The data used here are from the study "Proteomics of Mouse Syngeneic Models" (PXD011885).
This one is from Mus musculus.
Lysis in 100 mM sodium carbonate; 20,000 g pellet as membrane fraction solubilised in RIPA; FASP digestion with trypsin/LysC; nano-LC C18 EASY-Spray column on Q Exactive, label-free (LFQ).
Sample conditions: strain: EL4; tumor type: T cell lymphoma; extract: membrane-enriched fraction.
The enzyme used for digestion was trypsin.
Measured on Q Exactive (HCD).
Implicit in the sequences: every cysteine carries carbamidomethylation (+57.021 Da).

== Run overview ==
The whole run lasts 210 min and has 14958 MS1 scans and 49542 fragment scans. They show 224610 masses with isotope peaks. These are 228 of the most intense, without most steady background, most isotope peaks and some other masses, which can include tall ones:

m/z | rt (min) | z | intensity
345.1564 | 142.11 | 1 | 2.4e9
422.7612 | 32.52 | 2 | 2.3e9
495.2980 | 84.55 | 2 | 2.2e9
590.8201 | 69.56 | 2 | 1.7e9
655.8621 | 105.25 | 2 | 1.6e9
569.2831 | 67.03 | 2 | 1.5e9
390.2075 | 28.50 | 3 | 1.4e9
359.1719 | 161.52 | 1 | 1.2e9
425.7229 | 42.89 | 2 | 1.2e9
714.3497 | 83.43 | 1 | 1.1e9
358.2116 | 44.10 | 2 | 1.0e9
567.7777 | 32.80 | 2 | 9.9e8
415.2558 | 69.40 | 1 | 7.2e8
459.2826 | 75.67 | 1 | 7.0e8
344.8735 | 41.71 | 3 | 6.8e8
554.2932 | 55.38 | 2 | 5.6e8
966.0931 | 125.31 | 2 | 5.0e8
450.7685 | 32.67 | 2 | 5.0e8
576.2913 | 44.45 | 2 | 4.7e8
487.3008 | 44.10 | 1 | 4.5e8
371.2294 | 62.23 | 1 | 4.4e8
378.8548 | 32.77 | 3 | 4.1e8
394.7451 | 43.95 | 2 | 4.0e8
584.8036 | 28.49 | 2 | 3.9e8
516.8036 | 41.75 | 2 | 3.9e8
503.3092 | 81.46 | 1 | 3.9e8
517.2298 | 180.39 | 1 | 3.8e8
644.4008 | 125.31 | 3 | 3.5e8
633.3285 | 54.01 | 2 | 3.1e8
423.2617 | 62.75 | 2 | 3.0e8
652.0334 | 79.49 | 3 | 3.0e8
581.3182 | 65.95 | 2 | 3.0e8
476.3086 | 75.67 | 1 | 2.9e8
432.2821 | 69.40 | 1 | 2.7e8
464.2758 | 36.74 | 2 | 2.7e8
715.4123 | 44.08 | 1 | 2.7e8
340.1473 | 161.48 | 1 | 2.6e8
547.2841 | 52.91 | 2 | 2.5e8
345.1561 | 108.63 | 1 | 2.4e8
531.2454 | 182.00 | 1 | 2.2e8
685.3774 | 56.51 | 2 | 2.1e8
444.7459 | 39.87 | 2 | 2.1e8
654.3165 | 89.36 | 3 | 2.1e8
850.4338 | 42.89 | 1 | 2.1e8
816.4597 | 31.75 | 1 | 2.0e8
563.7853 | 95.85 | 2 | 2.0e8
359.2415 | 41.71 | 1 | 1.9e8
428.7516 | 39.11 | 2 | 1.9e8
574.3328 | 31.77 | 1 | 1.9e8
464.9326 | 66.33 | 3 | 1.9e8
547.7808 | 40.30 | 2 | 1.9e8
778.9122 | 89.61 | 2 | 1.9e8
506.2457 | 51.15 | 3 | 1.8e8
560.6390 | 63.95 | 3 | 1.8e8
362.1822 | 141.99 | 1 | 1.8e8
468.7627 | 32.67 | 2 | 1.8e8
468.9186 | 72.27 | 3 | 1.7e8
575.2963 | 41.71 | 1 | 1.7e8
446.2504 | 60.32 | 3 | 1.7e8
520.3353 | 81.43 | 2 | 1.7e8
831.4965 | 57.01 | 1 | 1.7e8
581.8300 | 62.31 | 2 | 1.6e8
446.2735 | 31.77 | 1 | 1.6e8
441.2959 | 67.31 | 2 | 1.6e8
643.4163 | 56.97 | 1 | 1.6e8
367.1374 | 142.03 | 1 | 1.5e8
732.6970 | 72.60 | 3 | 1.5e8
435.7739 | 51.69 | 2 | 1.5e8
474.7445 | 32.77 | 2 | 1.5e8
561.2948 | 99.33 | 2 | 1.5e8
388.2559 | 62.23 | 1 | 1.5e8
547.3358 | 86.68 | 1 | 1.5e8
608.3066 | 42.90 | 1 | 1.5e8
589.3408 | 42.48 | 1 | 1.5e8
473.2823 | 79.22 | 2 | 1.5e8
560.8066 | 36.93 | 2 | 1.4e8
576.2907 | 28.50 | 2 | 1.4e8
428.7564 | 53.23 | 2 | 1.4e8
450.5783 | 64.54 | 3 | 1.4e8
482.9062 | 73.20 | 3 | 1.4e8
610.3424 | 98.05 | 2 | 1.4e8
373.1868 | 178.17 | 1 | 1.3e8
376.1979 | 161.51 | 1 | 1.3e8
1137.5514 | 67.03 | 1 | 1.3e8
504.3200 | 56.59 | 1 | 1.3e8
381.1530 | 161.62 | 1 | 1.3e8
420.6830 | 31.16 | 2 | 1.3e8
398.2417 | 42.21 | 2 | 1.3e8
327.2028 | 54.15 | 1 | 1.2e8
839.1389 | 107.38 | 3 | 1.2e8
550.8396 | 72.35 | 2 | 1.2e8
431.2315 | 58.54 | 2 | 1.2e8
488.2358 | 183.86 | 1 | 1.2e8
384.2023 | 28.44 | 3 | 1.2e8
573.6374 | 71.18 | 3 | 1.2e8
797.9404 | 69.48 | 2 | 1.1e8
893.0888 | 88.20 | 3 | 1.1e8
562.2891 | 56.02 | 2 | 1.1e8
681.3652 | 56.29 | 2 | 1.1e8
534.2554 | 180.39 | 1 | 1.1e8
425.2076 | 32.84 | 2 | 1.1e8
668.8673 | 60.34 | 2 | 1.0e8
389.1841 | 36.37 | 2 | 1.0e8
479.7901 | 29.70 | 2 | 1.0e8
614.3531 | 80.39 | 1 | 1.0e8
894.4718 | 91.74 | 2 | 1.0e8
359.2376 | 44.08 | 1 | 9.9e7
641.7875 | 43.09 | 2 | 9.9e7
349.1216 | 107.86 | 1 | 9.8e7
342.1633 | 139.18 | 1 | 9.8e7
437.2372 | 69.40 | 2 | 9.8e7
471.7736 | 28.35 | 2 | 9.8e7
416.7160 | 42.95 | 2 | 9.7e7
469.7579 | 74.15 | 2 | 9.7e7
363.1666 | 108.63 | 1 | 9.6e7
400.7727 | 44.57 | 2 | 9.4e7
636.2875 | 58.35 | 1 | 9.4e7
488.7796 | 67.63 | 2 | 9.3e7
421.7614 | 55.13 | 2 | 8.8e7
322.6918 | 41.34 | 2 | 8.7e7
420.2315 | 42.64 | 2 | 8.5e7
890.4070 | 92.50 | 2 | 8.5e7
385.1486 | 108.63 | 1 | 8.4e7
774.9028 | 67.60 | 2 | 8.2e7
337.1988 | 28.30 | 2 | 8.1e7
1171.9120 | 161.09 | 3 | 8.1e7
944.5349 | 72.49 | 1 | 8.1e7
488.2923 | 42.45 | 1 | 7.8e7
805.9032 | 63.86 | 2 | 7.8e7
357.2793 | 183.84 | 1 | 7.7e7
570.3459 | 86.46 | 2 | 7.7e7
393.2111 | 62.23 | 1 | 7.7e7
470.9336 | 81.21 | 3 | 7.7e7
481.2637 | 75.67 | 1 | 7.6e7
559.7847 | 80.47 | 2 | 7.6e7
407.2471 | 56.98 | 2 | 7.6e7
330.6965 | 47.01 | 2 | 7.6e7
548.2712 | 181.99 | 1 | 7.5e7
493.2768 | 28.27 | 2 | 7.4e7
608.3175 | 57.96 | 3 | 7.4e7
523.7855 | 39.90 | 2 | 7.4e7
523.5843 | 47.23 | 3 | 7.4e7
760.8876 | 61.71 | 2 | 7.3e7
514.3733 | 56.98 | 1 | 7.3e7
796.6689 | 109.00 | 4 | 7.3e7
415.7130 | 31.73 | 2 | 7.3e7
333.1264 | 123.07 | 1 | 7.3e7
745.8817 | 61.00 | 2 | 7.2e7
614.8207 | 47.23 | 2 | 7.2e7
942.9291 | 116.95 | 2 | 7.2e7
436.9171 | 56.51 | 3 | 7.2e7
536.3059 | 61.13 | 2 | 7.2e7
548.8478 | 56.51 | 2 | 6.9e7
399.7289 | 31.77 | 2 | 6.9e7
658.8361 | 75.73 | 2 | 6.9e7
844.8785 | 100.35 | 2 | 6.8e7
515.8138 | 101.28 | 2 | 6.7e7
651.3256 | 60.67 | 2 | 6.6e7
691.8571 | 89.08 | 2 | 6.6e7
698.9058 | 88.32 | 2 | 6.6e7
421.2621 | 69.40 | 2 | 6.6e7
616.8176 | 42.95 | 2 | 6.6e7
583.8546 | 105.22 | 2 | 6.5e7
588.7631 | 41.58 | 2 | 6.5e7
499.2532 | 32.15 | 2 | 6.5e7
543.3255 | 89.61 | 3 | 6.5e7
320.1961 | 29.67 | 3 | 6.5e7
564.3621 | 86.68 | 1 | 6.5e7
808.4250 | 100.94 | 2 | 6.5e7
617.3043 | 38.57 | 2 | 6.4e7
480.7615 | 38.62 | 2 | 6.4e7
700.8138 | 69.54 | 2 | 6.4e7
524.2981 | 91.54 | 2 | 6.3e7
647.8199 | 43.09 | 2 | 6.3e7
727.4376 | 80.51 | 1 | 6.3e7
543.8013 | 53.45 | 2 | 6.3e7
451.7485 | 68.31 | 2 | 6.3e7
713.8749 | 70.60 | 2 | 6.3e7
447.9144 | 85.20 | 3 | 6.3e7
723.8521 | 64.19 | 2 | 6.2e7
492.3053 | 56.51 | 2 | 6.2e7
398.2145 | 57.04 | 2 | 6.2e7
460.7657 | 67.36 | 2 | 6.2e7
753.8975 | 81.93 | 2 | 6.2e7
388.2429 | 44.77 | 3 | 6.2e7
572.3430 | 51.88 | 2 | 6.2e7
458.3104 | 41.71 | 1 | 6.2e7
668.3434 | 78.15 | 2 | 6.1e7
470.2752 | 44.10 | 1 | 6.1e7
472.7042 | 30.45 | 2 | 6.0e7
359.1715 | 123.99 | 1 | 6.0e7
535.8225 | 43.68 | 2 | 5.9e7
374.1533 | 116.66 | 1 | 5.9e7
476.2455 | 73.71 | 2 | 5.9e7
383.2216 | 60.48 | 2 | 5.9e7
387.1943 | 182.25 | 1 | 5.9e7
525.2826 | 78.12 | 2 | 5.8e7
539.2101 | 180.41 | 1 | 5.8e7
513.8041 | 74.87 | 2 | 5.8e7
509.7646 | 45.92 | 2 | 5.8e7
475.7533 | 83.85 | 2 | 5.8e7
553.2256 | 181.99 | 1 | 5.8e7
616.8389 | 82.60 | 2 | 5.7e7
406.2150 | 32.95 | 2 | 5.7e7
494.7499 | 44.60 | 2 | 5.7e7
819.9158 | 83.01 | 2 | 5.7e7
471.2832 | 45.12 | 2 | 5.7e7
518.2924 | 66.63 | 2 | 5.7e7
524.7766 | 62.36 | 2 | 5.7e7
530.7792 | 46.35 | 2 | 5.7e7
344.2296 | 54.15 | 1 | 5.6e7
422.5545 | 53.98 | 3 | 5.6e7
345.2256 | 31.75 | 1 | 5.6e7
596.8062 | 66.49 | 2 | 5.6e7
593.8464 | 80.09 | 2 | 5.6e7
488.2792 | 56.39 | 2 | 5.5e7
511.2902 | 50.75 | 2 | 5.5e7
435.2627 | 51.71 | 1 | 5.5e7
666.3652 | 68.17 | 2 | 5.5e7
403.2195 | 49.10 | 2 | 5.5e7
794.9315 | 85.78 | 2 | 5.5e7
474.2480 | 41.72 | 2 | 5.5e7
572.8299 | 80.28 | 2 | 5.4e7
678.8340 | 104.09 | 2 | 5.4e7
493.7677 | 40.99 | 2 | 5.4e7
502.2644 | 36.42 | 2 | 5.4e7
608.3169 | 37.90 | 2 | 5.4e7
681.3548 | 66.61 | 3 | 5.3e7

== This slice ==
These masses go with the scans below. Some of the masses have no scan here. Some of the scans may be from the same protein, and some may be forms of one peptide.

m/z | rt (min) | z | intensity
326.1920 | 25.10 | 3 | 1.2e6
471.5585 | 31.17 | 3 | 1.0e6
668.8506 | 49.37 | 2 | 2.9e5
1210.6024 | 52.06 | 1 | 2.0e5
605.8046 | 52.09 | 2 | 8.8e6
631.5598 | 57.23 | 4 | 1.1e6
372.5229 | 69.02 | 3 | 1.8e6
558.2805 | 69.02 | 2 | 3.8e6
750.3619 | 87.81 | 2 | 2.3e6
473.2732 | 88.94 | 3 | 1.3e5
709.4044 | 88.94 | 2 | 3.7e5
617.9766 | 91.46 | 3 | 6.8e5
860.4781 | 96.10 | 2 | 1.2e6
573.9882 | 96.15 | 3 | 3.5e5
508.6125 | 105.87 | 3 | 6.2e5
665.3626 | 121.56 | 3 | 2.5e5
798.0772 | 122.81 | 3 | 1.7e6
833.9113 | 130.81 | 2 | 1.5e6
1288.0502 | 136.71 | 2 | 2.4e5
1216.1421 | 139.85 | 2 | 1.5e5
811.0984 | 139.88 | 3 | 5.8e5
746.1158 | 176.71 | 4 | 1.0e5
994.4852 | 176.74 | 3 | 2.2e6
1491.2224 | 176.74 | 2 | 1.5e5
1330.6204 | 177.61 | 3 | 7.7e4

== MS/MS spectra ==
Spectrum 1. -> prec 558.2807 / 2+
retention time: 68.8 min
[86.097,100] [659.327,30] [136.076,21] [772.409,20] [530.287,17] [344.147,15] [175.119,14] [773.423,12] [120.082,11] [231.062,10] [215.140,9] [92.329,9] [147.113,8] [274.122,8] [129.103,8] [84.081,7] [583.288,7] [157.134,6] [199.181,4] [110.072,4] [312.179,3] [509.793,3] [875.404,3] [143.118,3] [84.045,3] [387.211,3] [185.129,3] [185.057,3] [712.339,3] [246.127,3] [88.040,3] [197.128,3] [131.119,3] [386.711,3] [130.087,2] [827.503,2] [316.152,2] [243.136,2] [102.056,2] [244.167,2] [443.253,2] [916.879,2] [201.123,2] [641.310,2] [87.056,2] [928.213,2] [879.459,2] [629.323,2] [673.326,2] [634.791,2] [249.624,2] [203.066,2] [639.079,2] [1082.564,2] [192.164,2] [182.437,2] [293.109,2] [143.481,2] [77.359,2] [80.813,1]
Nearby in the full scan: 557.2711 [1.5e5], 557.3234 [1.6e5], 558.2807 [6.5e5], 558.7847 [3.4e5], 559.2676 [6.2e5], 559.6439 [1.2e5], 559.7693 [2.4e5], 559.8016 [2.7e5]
Peak identities:
ion	m/z
y1	175.119
y2	312.179
y4	530.287
y5	659.327
y6	772.409
y6^2	386.711
y7^2	443.253
b2	231.062
b3	344.147
a1	88.040
a2	203.066
a3	316.152
int IE-CO	215.140
int IE	243.136
Imm-E-H2O	84.045
Imm-L/I	86.097
Imm-E	102.056
Imm-H	110.072
Imm-F	120.082
Best match: DDIIEFAHR
Estimated probability: 99%
From: Protein disulfide-isomerase TMX3 (Tmx3, Q8BXZ1)

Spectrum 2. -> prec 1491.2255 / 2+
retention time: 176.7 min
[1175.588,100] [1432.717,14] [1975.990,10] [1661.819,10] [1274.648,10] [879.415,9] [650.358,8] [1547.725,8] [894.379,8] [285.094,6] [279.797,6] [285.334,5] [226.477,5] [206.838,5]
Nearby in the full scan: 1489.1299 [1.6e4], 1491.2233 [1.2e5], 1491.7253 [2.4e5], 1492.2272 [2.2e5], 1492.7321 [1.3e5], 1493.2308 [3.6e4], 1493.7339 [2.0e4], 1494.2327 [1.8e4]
Peak identities:
ion	m/z
y5	650.358
y8	879.415
y11	1175.588
y12	1274.648
y14	1432.717
y15	1547.725
b8	894.379
Best match: DASDMVQFINSILDGTVPAQGGDSIFQR
Estimated probability: 90%
From: Protein disulfide-isomerase TMX3 (Tmx3, Q8BXZ1)

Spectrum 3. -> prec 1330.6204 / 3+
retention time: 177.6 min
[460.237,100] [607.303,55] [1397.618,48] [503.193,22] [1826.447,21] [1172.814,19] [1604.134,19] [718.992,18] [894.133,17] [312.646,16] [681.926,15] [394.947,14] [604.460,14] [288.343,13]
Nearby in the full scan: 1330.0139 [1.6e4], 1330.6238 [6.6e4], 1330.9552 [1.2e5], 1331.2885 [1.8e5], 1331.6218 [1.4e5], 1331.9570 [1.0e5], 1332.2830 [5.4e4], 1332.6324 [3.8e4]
Peak identities:
ion	m/z
y4	460.237
y5	607.303
y13	1397.618
b5	503.193
Best match: DCAGVILYAAECATQVALDGIQCLGGNGYINDFPMGR
Estimated probability: 60%
Runners-up: other, probability 40%
From: Isovaleryl-CoA dehydrogenase, mitochondrial (Ivd, Q9JHI5), if the peptide is right

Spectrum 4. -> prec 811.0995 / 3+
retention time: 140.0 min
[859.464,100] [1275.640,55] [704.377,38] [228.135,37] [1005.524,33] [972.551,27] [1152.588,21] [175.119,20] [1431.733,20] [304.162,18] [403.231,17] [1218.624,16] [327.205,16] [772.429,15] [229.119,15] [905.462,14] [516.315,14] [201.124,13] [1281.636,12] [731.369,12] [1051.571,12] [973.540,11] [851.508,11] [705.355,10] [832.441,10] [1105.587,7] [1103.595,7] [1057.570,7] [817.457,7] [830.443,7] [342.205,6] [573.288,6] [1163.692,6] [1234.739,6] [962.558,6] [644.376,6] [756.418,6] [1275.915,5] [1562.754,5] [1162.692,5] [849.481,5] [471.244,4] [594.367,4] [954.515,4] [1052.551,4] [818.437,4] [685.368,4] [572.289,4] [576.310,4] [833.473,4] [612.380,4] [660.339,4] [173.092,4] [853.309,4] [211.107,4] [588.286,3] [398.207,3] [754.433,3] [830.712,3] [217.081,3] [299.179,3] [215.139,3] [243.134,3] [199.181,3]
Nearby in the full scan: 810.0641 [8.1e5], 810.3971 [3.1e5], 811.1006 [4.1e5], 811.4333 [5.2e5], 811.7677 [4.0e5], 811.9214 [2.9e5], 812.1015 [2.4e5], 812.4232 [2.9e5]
Peak identities:
ion	m/z
y1	175.119
y2	304.162
y3	403.231
y4	516.315
y5	644.376
y6	772.429
y7	859.464
y8	972.551
y9	1103.595
y10	1218.624
y11	1275.640
y13	1431.733
y14	1562.754
b2	228.135
b3	327.205
b6	612.380
b8	756.418
b11	1057.570
y6-H2O	754.433
b2-NH3	211.107
b6-H2O	594.367
b9-H2O	851.508
int TA	173.092
int SL	201.124
int LT	215.139
int VE	229.119
int LVE	342.205
Best match: VQVLTAGSLMGVGDMISQQLVER
Estimated probability: 99%
From: Mitochondrial inner membrane protein Mpv17 (Mpv17, P19258)

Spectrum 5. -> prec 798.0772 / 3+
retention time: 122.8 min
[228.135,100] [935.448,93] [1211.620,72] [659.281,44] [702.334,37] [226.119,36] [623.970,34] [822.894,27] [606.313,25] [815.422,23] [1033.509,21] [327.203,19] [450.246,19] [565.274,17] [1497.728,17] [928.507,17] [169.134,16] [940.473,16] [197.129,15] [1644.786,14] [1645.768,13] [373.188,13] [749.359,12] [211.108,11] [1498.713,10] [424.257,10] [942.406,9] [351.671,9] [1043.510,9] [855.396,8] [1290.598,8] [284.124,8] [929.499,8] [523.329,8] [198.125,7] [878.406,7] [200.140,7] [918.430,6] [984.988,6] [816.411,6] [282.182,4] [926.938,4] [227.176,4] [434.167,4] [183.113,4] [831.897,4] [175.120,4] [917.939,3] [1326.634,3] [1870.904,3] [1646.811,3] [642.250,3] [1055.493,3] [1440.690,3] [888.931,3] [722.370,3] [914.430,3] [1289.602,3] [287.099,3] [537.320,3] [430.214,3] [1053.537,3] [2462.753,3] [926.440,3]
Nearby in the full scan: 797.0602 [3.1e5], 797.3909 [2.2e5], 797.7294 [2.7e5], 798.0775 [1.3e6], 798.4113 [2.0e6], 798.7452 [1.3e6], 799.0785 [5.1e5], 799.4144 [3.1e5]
Peak identities:
ion	m/z
y1	175.120
y3	450.246
y4	565.274
y5	702.334
y5^2	351.671
y6	815.422
y7	928.507
y10	1211.620
y10^2	606.313
y11	1326.634
y13	1440.690
y14	1497.728
y14^2	749.359
y15	1644.786
y15^2	822.894
y17^2	935.448
y18^2	984.988
y19^2	1033.509
y20^3	722.370
b2	228.135
b3	327.203
b4	424.257
b5	523.329
y16-NH3^2	878.406
y17-H2O^2	926.440
y17-NH3^2	926.938
b2-NH3	211.108
a2	200.140
int VP-CO	169.134
int VP	197.129
int PQ-CO	198.125
int PQ	226.119
int II	227.176
int DPA	284.124
int GGGD	287.099
int PQF	373.188
Best match: INVPVPQFGGGDPADIIHDFQR
Estimated probability: 99%
From: Integral membrane protein 2C (Itm2c, Q91VK4)

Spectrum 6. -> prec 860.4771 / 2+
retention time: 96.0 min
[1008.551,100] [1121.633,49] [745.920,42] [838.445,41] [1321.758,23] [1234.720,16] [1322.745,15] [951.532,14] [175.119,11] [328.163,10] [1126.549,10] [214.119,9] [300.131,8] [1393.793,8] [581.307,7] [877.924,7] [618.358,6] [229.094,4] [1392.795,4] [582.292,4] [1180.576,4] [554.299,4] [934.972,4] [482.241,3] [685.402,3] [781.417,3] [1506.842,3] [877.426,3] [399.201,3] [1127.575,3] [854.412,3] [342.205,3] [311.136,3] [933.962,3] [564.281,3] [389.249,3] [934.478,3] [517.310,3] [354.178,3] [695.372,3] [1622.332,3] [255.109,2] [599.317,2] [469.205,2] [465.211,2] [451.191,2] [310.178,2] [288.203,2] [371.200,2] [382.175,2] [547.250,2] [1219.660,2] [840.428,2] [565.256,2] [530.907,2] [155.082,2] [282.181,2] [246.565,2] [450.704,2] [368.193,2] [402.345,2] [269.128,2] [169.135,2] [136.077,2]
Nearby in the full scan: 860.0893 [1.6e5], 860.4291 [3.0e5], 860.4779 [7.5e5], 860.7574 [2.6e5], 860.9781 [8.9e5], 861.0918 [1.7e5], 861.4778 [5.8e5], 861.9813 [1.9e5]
Peak identities:
ion	m/z
y1	175.119
y2	288.203
y3	389.249
y4	517.310
y5	618.358
y6	781.417
y7	838.445
y8	951.532
y9	1008.551
y10	1121.633
y11	1234.720
y12	1321.758
y13	1392.795
y14	1506.842
b2	214.119
b3	328.163
b4	399.201
b6	599.317
b3-NH3	311.136
b4-NH3	382.175
b5-NH3	469.205
b6-H2O	581.307
b6-NH3	582.292
b7-NH3	695.372
int NN	229.094
int NNA	300.131
Imm-Y	136.077
Best match: VNNASLIGLGYTQTLR
Estimated probability: 90%
From: Non-selective voltage-gated ion channel VDAC3 (Vdac3, Q60931)

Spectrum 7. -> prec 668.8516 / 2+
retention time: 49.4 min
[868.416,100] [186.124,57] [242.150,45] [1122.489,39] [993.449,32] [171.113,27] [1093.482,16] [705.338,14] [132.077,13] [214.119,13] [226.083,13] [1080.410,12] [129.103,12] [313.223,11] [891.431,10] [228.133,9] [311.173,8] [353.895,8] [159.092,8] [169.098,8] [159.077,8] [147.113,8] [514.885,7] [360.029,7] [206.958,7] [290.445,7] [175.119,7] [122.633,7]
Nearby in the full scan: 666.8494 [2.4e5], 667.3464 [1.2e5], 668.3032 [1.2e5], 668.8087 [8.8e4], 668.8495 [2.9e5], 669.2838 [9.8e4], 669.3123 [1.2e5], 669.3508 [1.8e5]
Peak identities:
ion	m/z
y1	175.119
y8	868.416
b2	171.113
b3	242.150
Best match: VAAVQPPEEGPSR
Estimated probability: 60%
Runners-up: other, probability 40%
From: Eukaryotic translation initiation factor 4B (Eif4b, Q8BGD9), if the peptide is right

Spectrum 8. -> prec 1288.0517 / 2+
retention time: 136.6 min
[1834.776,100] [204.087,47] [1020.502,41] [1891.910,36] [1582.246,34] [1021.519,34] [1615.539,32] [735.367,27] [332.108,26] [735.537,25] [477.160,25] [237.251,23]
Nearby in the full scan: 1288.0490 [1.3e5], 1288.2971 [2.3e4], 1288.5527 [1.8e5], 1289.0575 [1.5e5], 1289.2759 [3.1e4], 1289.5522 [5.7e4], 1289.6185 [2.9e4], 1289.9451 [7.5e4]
Peak identities:
ion	m/z
y6	735.367
y9	1020.502
y15	1834.776
b3	332.108
b4-H2O	477.160
Best match: DDTYFVYDEYEDGDLSSWISR
Estimated probability: 60%
Runners-up: other, probability 40%
From: Protein disulfide-isomerase TMX3 (Tmx3, Q8BXZ1), if the peptide is right

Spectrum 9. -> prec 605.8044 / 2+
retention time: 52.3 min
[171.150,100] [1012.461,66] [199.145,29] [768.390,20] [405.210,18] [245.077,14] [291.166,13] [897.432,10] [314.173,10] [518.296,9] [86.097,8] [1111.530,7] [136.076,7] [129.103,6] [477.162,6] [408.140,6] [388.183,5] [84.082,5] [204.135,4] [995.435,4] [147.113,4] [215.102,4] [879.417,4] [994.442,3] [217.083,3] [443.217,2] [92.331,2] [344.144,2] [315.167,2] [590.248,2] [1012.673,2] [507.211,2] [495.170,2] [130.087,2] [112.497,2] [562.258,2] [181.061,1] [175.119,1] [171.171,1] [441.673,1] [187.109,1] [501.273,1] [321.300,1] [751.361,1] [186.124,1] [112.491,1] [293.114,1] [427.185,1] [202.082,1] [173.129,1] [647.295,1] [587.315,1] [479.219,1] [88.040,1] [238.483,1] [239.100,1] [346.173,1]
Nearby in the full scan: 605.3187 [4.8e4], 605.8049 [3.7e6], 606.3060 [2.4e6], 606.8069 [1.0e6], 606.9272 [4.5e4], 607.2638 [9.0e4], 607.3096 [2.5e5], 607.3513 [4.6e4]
Peak identities:
ion	m/z
y1	147.113
y2	204.135
y3	291.166
y4	405.210
y5	518.296
y7	768.390
y8	897.432
y9	1012.461
y10	1111.530
b2	199.145
b3	314.173
b4	443.217
y1-H2O	129.103
y1-NH3	130.087
y2-H2O	186.124
y2-NH3	187.109
y4-NH3	388.183
y5-NH3	501.273
y6-H2O	587.315
y7-NH3	751.361
y8-H2O	879.417
y9-H2O	994.442
y9-NH3	995.435
a2	171.150
int NS	202.082
int VD	215.102
int DE-CO	217.083
int DE	245.077
int EY	293.114
int SLN	315.167
int VDE	344.144
int DEY	408.140
int DEYS	495.170
int VDEY	507.211
Imm-K-NH3	84.082
Imm-L/I	86.097
Imm-D	88.040
Imm-Y	136.076
Best match: VVDEYSLNSGK
Estimated probability: 99%
From: Hexokinase-1 (Hk1, P17710)

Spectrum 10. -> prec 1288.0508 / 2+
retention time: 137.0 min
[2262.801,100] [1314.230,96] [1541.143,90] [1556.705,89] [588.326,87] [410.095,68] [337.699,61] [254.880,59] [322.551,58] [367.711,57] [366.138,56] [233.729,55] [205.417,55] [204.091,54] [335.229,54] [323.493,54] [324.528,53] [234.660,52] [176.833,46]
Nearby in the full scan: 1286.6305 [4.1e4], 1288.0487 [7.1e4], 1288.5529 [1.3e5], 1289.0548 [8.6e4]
Peak identities:
ion	m/z
y13	1556.705
Best match: DDTYFVYDEYEDGDLSSWISR
Estimated probability: 60%
Runners-up: other, probability 40%
From: Protein disulfide-isomerase TMX3 (Tmx3, Q8BXZ1), if the peptide is right

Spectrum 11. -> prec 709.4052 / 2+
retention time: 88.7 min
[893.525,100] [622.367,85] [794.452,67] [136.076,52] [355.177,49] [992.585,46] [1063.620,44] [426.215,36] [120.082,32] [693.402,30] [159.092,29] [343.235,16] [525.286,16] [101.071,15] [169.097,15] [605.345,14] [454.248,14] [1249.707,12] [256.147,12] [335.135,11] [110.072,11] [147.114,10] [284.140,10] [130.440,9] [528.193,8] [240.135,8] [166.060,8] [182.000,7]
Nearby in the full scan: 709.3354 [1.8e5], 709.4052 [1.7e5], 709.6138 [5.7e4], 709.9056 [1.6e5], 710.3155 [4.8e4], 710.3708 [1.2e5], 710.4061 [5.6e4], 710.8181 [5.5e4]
Peak identities:
ion	m/z
y6	622.367
y7	693.402
y8	794.452
y9	893.525
y10	992.585
y11	1063.620
y12	1249.707
b2	169.097
b3	355.177
b4	426.215
b5	525.286
y6-NH3	605.345
int PW-CO	256.147
int PW	284.140
int PWAV	454.248
Imm-W	159.092
Best match: APWAVVTAPPGPVR
Estimated probability: 99%
From: Methyl-CpG-binding domain protein 1 (Mbd1, Q9Z2E2)

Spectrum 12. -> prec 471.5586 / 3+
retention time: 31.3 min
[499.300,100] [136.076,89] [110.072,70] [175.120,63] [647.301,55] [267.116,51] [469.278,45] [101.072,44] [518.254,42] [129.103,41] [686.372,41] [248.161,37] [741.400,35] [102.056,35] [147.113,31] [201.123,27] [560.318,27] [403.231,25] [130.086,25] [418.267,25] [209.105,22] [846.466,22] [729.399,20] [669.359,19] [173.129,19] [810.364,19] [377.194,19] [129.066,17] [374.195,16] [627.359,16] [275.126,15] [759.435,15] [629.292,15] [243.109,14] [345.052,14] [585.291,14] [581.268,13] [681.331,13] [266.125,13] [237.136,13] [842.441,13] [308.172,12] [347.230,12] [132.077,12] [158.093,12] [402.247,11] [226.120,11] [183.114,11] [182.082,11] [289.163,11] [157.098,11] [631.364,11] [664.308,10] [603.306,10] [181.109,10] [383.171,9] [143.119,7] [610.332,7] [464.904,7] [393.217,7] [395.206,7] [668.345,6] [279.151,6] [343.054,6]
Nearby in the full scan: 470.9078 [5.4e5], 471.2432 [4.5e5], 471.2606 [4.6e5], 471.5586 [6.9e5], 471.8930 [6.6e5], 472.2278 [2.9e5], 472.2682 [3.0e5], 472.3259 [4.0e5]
Peak identities:
ion	m/z
y1	175.120
y3	403.231
y4	518.254
y5	647.301
y6	810.364
b2	237.136
b3	374.195
b5	603.306
y1-NH3	158.093
y5-H2O	629.292
b5-H2O	585.291
Imm-Q	101.072
Imm-E	102.056
Imm-H	110.072
Imm-Y	136.076
Best match: VHHQTYEDIDR
Estimated probability: 99%
From: Small ribosomal subunit protein mS22 (Mrps22, Q9CXW2)

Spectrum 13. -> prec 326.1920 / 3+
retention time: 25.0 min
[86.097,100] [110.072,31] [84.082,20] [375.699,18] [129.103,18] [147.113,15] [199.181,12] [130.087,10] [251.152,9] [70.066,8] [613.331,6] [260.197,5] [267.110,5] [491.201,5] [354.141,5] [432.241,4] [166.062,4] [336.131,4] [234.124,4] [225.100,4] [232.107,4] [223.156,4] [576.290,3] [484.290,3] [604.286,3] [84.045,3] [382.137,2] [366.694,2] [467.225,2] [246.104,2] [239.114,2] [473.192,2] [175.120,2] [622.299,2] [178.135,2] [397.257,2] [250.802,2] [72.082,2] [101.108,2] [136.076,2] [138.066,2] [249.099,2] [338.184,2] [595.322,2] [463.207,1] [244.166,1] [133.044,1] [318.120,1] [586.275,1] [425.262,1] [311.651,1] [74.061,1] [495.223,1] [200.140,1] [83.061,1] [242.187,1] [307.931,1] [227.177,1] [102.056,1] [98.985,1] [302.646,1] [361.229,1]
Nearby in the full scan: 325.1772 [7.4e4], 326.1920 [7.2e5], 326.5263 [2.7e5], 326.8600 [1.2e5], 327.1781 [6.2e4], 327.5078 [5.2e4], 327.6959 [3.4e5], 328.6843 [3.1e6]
Peak identities:
ion	m/z
y1	147.113
y1^2	74.061
y2	260.197
y3	397.257
y4	484.290
y5	613.331
y6^2	375.699
y6^3	250.802
y7^2	432.241
b2	227.177
y1-H2O	129.103
y1-NH3	130.087
y2-H2O	242.187
y5-H2O	595.322
y6-H2O^2	366.694
a2	199.181
int LH-CO	223.156
int SH	225.100
int HE-CO	239.114
int HE-H2O	249.099
int LH	251.152
int HE	267.110
int HES-H2O	336.131
int SHL	338.184
int HES	354.141
int LHES	467.225
int HESH	491.201
Imm-E-H2O	84.045
Imm-K-NH3	84.082
Imm-L/I	86.097
Imm-K	101.108
Imm-E	102.056
Imm-H	110.072
Best match: LLHESHLK
Estimated probability: 99%
From: Anoctamin-6 (Ano6, Q6P9J9)

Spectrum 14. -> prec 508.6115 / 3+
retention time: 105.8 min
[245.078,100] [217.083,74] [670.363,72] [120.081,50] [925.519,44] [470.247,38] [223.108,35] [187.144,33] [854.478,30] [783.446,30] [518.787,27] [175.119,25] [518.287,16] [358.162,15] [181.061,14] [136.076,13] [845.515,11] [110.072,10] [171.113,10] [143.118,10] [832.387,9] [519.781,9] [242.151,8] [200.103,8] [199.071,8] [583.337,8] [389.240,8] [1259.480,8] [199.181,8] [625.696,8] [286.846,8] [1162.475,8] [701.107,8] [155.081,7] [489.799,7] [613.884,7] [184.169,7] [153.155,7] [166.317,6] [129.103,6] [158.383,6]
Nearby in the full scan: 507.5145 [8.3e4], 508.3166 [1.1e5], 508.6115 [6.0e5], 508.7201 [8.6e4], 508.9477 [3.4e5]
Peak identities:
ion	m/z
y1	175.119
y4	470.247
y5	583.337
y6	670.363
y7	783.446
y9	925.519
b2	245.078
b3	358.162
y10-H2O^2	518.287
y10-NH3^2	518.787
a2	217.083
int QA	200.103
int LQ	242.151
Imm-H	110.072
Best match: DELLQAALSLSHAR
Estimated probability: 99%
From: D-glutamate cyclase, mitochondrial (Dglucy, Q8BH86)

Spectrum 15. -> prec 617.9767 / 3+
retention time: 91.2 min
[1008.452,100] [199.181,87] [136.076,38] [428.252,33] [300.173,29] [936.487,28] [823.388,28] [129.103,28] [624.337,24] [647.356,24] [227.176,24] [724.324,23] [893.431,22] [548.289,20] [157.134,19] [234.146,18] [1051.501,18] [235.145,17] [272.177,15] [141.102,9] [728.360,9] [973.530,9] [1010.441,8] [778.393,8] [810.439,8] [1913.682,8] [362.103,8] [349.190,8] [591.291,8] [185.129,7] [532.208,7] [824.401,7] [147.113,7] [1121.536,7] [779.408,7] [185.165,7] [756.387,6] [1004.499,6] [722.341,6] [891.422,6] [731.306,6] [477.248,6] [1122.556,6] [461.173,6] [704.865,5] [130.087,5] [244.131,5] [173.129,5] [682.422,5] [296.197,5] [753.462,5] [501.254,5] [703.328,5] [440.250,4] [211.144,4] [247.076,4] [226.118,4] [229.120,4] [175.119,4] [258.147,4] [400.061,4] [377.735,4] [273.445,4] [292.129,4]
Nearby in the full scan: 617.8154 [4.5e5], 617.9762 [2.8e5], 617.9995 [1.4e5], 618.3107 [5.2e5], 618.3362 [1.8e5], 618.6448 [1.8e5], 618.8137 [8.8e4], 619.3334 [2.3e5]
Peak identities:
ion	m/z
y1	147.113
y5	591.291
y6	728.360
y7	891.422
y8	1004.499
y12^2	704.865
b2	244.131
y1-H2O	129.103
y1-NH3	130.087
y4-NH3	461.173
b2-H2O	226.118
Imm-Y	136.076
Best match: DKEALGSFIYHLCNGK
Estimated probability: 90%
From: Integral membrane protein 2C (Itm2c, Q91VK4)

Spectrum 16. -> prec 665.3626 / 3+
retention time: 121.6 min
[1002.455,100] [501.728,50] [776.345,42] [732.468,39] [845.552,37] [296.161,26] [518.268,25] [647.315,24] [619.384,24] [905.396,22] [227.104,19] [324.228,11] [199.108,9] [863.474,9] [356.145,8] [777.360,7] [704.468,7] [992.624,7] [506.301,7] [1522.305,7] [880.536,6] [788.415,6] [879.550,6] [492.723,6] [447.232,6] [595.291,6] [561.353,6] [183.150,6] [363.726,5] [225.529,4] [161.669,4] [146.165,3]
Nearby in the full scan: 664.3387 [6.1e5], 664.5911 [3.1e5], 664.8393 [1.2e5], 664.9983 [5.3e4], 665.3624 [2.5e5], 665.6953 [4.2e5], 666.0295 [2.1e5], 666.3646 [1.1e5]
Peak identities:
ion	m/z
y4	447.232
y5	518.268
y6	647.315
y7	776.345
y8	905.396
y9	1002.455
y9^2	501.728
b5	506.301
b6	619.384
b7	732.468
b8	845.552
b9	992.624
y9-H2O^2	492.723
a2	183.150
a7	704.468
int PT	199.108
int PE	227.104
int PPT	296.161
int PLL	324.228
int PEE	356.145
Best match: LPPTPLLLFPEEEATNGR
Estimated probability: 99%
From: Lipid droplet-regulating VLDL assembly factor AUP1 (Aup1, P70295)

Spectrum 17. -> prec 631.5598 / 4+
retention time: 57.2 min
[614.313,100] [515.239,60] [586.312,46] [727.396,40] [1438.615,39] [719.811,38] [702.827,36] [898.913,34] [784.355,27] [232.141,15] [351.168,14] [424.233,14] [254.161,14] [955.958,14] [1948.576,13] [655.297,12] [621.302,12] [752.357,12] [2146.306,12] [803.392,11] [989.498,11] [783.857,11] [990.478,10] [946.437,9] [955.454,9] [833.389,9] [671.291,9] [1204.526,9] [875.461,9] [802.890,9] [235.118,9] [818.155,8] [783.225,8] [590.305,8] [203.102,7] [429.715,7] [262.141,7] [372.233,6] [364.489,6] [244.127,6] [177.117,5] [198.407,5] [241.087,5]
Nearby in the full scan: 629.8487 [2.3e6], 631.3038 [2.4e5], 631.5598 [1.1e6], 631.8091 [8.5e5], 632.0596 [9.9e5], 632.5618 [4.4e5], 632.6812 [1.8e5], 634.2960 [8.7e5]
Peak identities:
ion	m/z
y2	262.141
y5	655.297
y10^2	671.291
y11	1438.615
y11^2	719.811
y12^2	783.857
y13^2	833.389
y14^2	898.913
y15^2	955.454
b2	254.161
b4	515.239
b5	614.313
b6	727.396
b7^2	429.715
y2-H2O	244.127
y15-H2O^2	946.437
b16-H2O^2	990.478
a5	586.312
int PH	235.118
y15^2 13C	955.958
Best match: RPTCVIMVKPHEEYQETYDK
Estimated probability: 99%
From: H/ACA ribonucleoprotein complex subunit 2 (Nhp2, Q9CRB2)

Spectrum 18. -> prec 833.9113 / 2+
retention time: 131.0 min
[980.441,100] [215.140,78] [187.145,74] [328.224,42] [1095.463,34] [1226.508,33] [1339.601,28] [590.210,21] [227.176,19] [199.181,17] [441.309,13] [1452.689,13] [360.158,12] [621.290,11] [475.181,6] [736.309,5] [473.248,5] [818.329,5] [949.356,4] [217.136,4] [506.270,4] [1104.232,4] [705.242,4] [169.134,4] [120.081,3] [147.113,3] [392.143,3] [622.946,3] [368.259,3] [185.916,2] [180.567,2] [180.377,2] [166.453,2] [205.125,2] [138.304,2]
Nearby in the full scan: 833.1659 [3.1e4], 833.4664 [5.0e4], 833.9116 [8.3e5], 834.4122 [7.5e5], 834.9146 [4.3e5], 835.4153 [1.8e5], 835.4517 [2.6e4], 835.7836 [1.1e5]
Peak identities:
ion	m/z
y1	147.113
y4	506.270
y5	621.290
y6	736.309
y8	980.441
y9	1095.463
y10	1226.508
y11	1339.601
y12	1452.689
b2	215.140
b3	328.224
b4	441.309
a2	187.145
int II-CO	199.181
int II	227.176
int LMD	360.158
int DPFD	475.181
int PFDDD	590.210
Imm-F	120.081
Best match: TIILMDPFDDDLMK
Estimated probability: 99%
From: Long-chain-fatty-acid--CoA ligase 5 (Acsl5, Q8JZR0)

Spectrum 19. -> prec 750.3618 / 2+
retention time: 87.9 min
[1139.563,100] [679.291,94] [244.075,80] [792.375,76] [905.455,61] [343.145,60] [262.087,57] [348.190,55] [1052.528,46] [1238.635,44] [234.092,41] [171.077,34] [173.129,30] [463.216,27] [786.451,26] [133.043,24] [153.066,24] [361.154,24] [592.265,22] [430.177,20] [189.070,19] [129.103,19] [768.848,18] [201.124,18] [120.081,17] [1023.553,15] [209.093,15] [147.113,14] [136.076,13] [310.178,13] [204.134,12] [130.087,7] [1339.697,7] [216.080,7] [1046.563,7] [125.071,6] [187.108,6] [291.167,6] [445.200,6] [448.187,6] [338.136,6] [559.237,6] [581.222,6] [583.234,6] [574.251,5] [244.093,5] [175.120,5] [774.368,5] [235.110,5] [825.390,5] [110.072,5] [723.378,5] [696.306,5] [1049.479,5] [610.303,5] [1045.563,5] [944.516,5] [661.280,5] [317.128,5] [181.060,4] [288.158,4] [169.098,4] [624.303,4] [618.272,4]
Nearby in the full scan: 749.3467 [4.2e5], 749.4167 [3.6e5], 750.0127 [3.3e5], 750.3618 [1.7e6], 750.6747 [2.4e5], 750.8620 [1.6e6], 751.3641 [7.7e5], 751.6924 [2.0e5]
Peak identities:
ion	m/z
y1	147.113
y2	204.134
y3	291.167
y4	348.190
y5	463.216
y6	592.265
y7	679.291
y8	792.375
y9	905.455
y10	1052.528
y11	1139.563
y12	1238.635
b2	262.087
b3	361.154
b4	448.187
y1-H2O	129.103
y1-NH3	130.087
y2-NH3	187.108
y5-H2O	445.200
y6-H2O	574.251
y7-H2O	661.280
y8-H2O	774.368
b2-H2O	244.075
b3-H2O	343.145
b4-H2O	430.177
a1	133.043
a2	234.092
int TV-CO	173.129
int TV	201.124
int SF	235.110
int TVS	288.158
Imm-F	120.081
Best match: CTVSFLLSEDGSGK
Estimated probability: 99%
From: Hexokinase-1 (Hk1, P17710)

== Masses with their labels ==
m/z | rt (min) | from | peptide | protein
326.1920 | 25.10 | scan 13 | LLHESHLK | Ano6
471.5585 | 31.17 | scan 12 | VHHQTYEDIDR | Mrps22
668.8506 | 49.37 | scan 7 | VAAVQPPEEGPSR (uncertain) | Eif4b, if the peptide is right
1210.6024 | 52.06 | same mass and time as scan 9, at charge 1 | VVDEYSLNSGK | Hk1
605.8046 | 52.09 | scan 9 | VVDEYSLNSGK | Hk1
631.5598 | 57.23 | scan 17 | RPTCVIMVKPHEEYQETYDK | Nhp2
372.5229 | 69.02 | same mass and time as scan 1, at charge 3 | DDIIEFAHR | Tmx3
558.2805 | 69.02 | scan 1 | DDIIEFAHR | Tmx3
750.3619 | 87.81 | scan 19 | CTVSFLLSEDGSGK | Hk1
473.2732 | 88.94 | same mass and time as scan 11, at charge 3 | APWAVVTAPPGPVR | Mbd1
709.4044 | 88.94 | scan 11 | APWAVVTAPPGPVR | Mbd1
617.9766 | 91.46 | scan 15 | DKEALGSFIYHLCNGK | Itm2c
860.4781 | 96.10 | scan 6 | VNNASLIGLGYTQTLR | Vdac3
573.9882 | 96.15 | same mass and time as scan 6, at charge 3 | VNNASLIGLGYTQTLR | Vdac3
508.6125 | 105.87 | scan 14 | DELLQAALSLSHAR | Dglucy
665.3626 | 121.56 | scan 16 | LPPTPLLLFPEEEATNGR | Aup1
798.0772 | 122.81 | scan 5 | INVPVPQFGGGDPADIIHDFQR | Itm2c
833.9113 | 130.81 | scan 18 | TIILMDPFDDDLMK | Acsl5
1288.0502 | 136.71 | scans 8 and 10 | DDTYFVYDEYEDGDLSSWISR (uncertain) | Tmx3, if the peptide is right
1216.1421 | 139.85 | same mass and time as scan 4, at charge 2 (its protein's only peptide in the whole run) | VQVLTAGSLMGVGDMISQQLVER | Mpv17 (rests on one peptide)
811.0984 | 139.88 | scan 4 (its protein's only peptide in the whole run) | VQVLTAGSLMGVGDMISQQLVER | Mpv17 (rests on one peptide)
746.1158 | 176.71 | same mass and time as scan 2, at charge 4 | DASDMVQFINSILDGTVPAQGGDSIFQR | Tmx3
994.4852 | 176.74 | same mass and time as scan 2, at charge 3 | DASDMVQFINSILDGTVPAQGGDSIFQR | Tmx3
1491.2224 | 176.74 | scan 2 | DASDMVQFINSILDGTVPAQGGDSIFQR | Tmx3
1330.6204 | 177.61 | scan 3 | DCAGVILYAAECATQVALDGIQCLGGNGYINDFPMGR (uncertain) | Ivd, if the peptide is right

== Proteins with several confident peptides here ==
- Scans 1 and 2: 2 peptides of Protein disulfide-isomerase TMX3 (Tmx3, Q8BXZ1). These scans cover residues 123-131 and 331-358 of its 456 residues. Scans 8 and 10 may belong here too.
- Scans 5 and 15: 2 peptides of Integral membrane protein 2C (Itm2c, Q91VK4). These scans cover residues 131-152 and 212-227 of its 269 residues.
- Scans 9 and 19: 2 peptides of Hexokinase-1 (Hk1, P17710). These scans cover residues 784-794 and 942-955 of its 974 residues.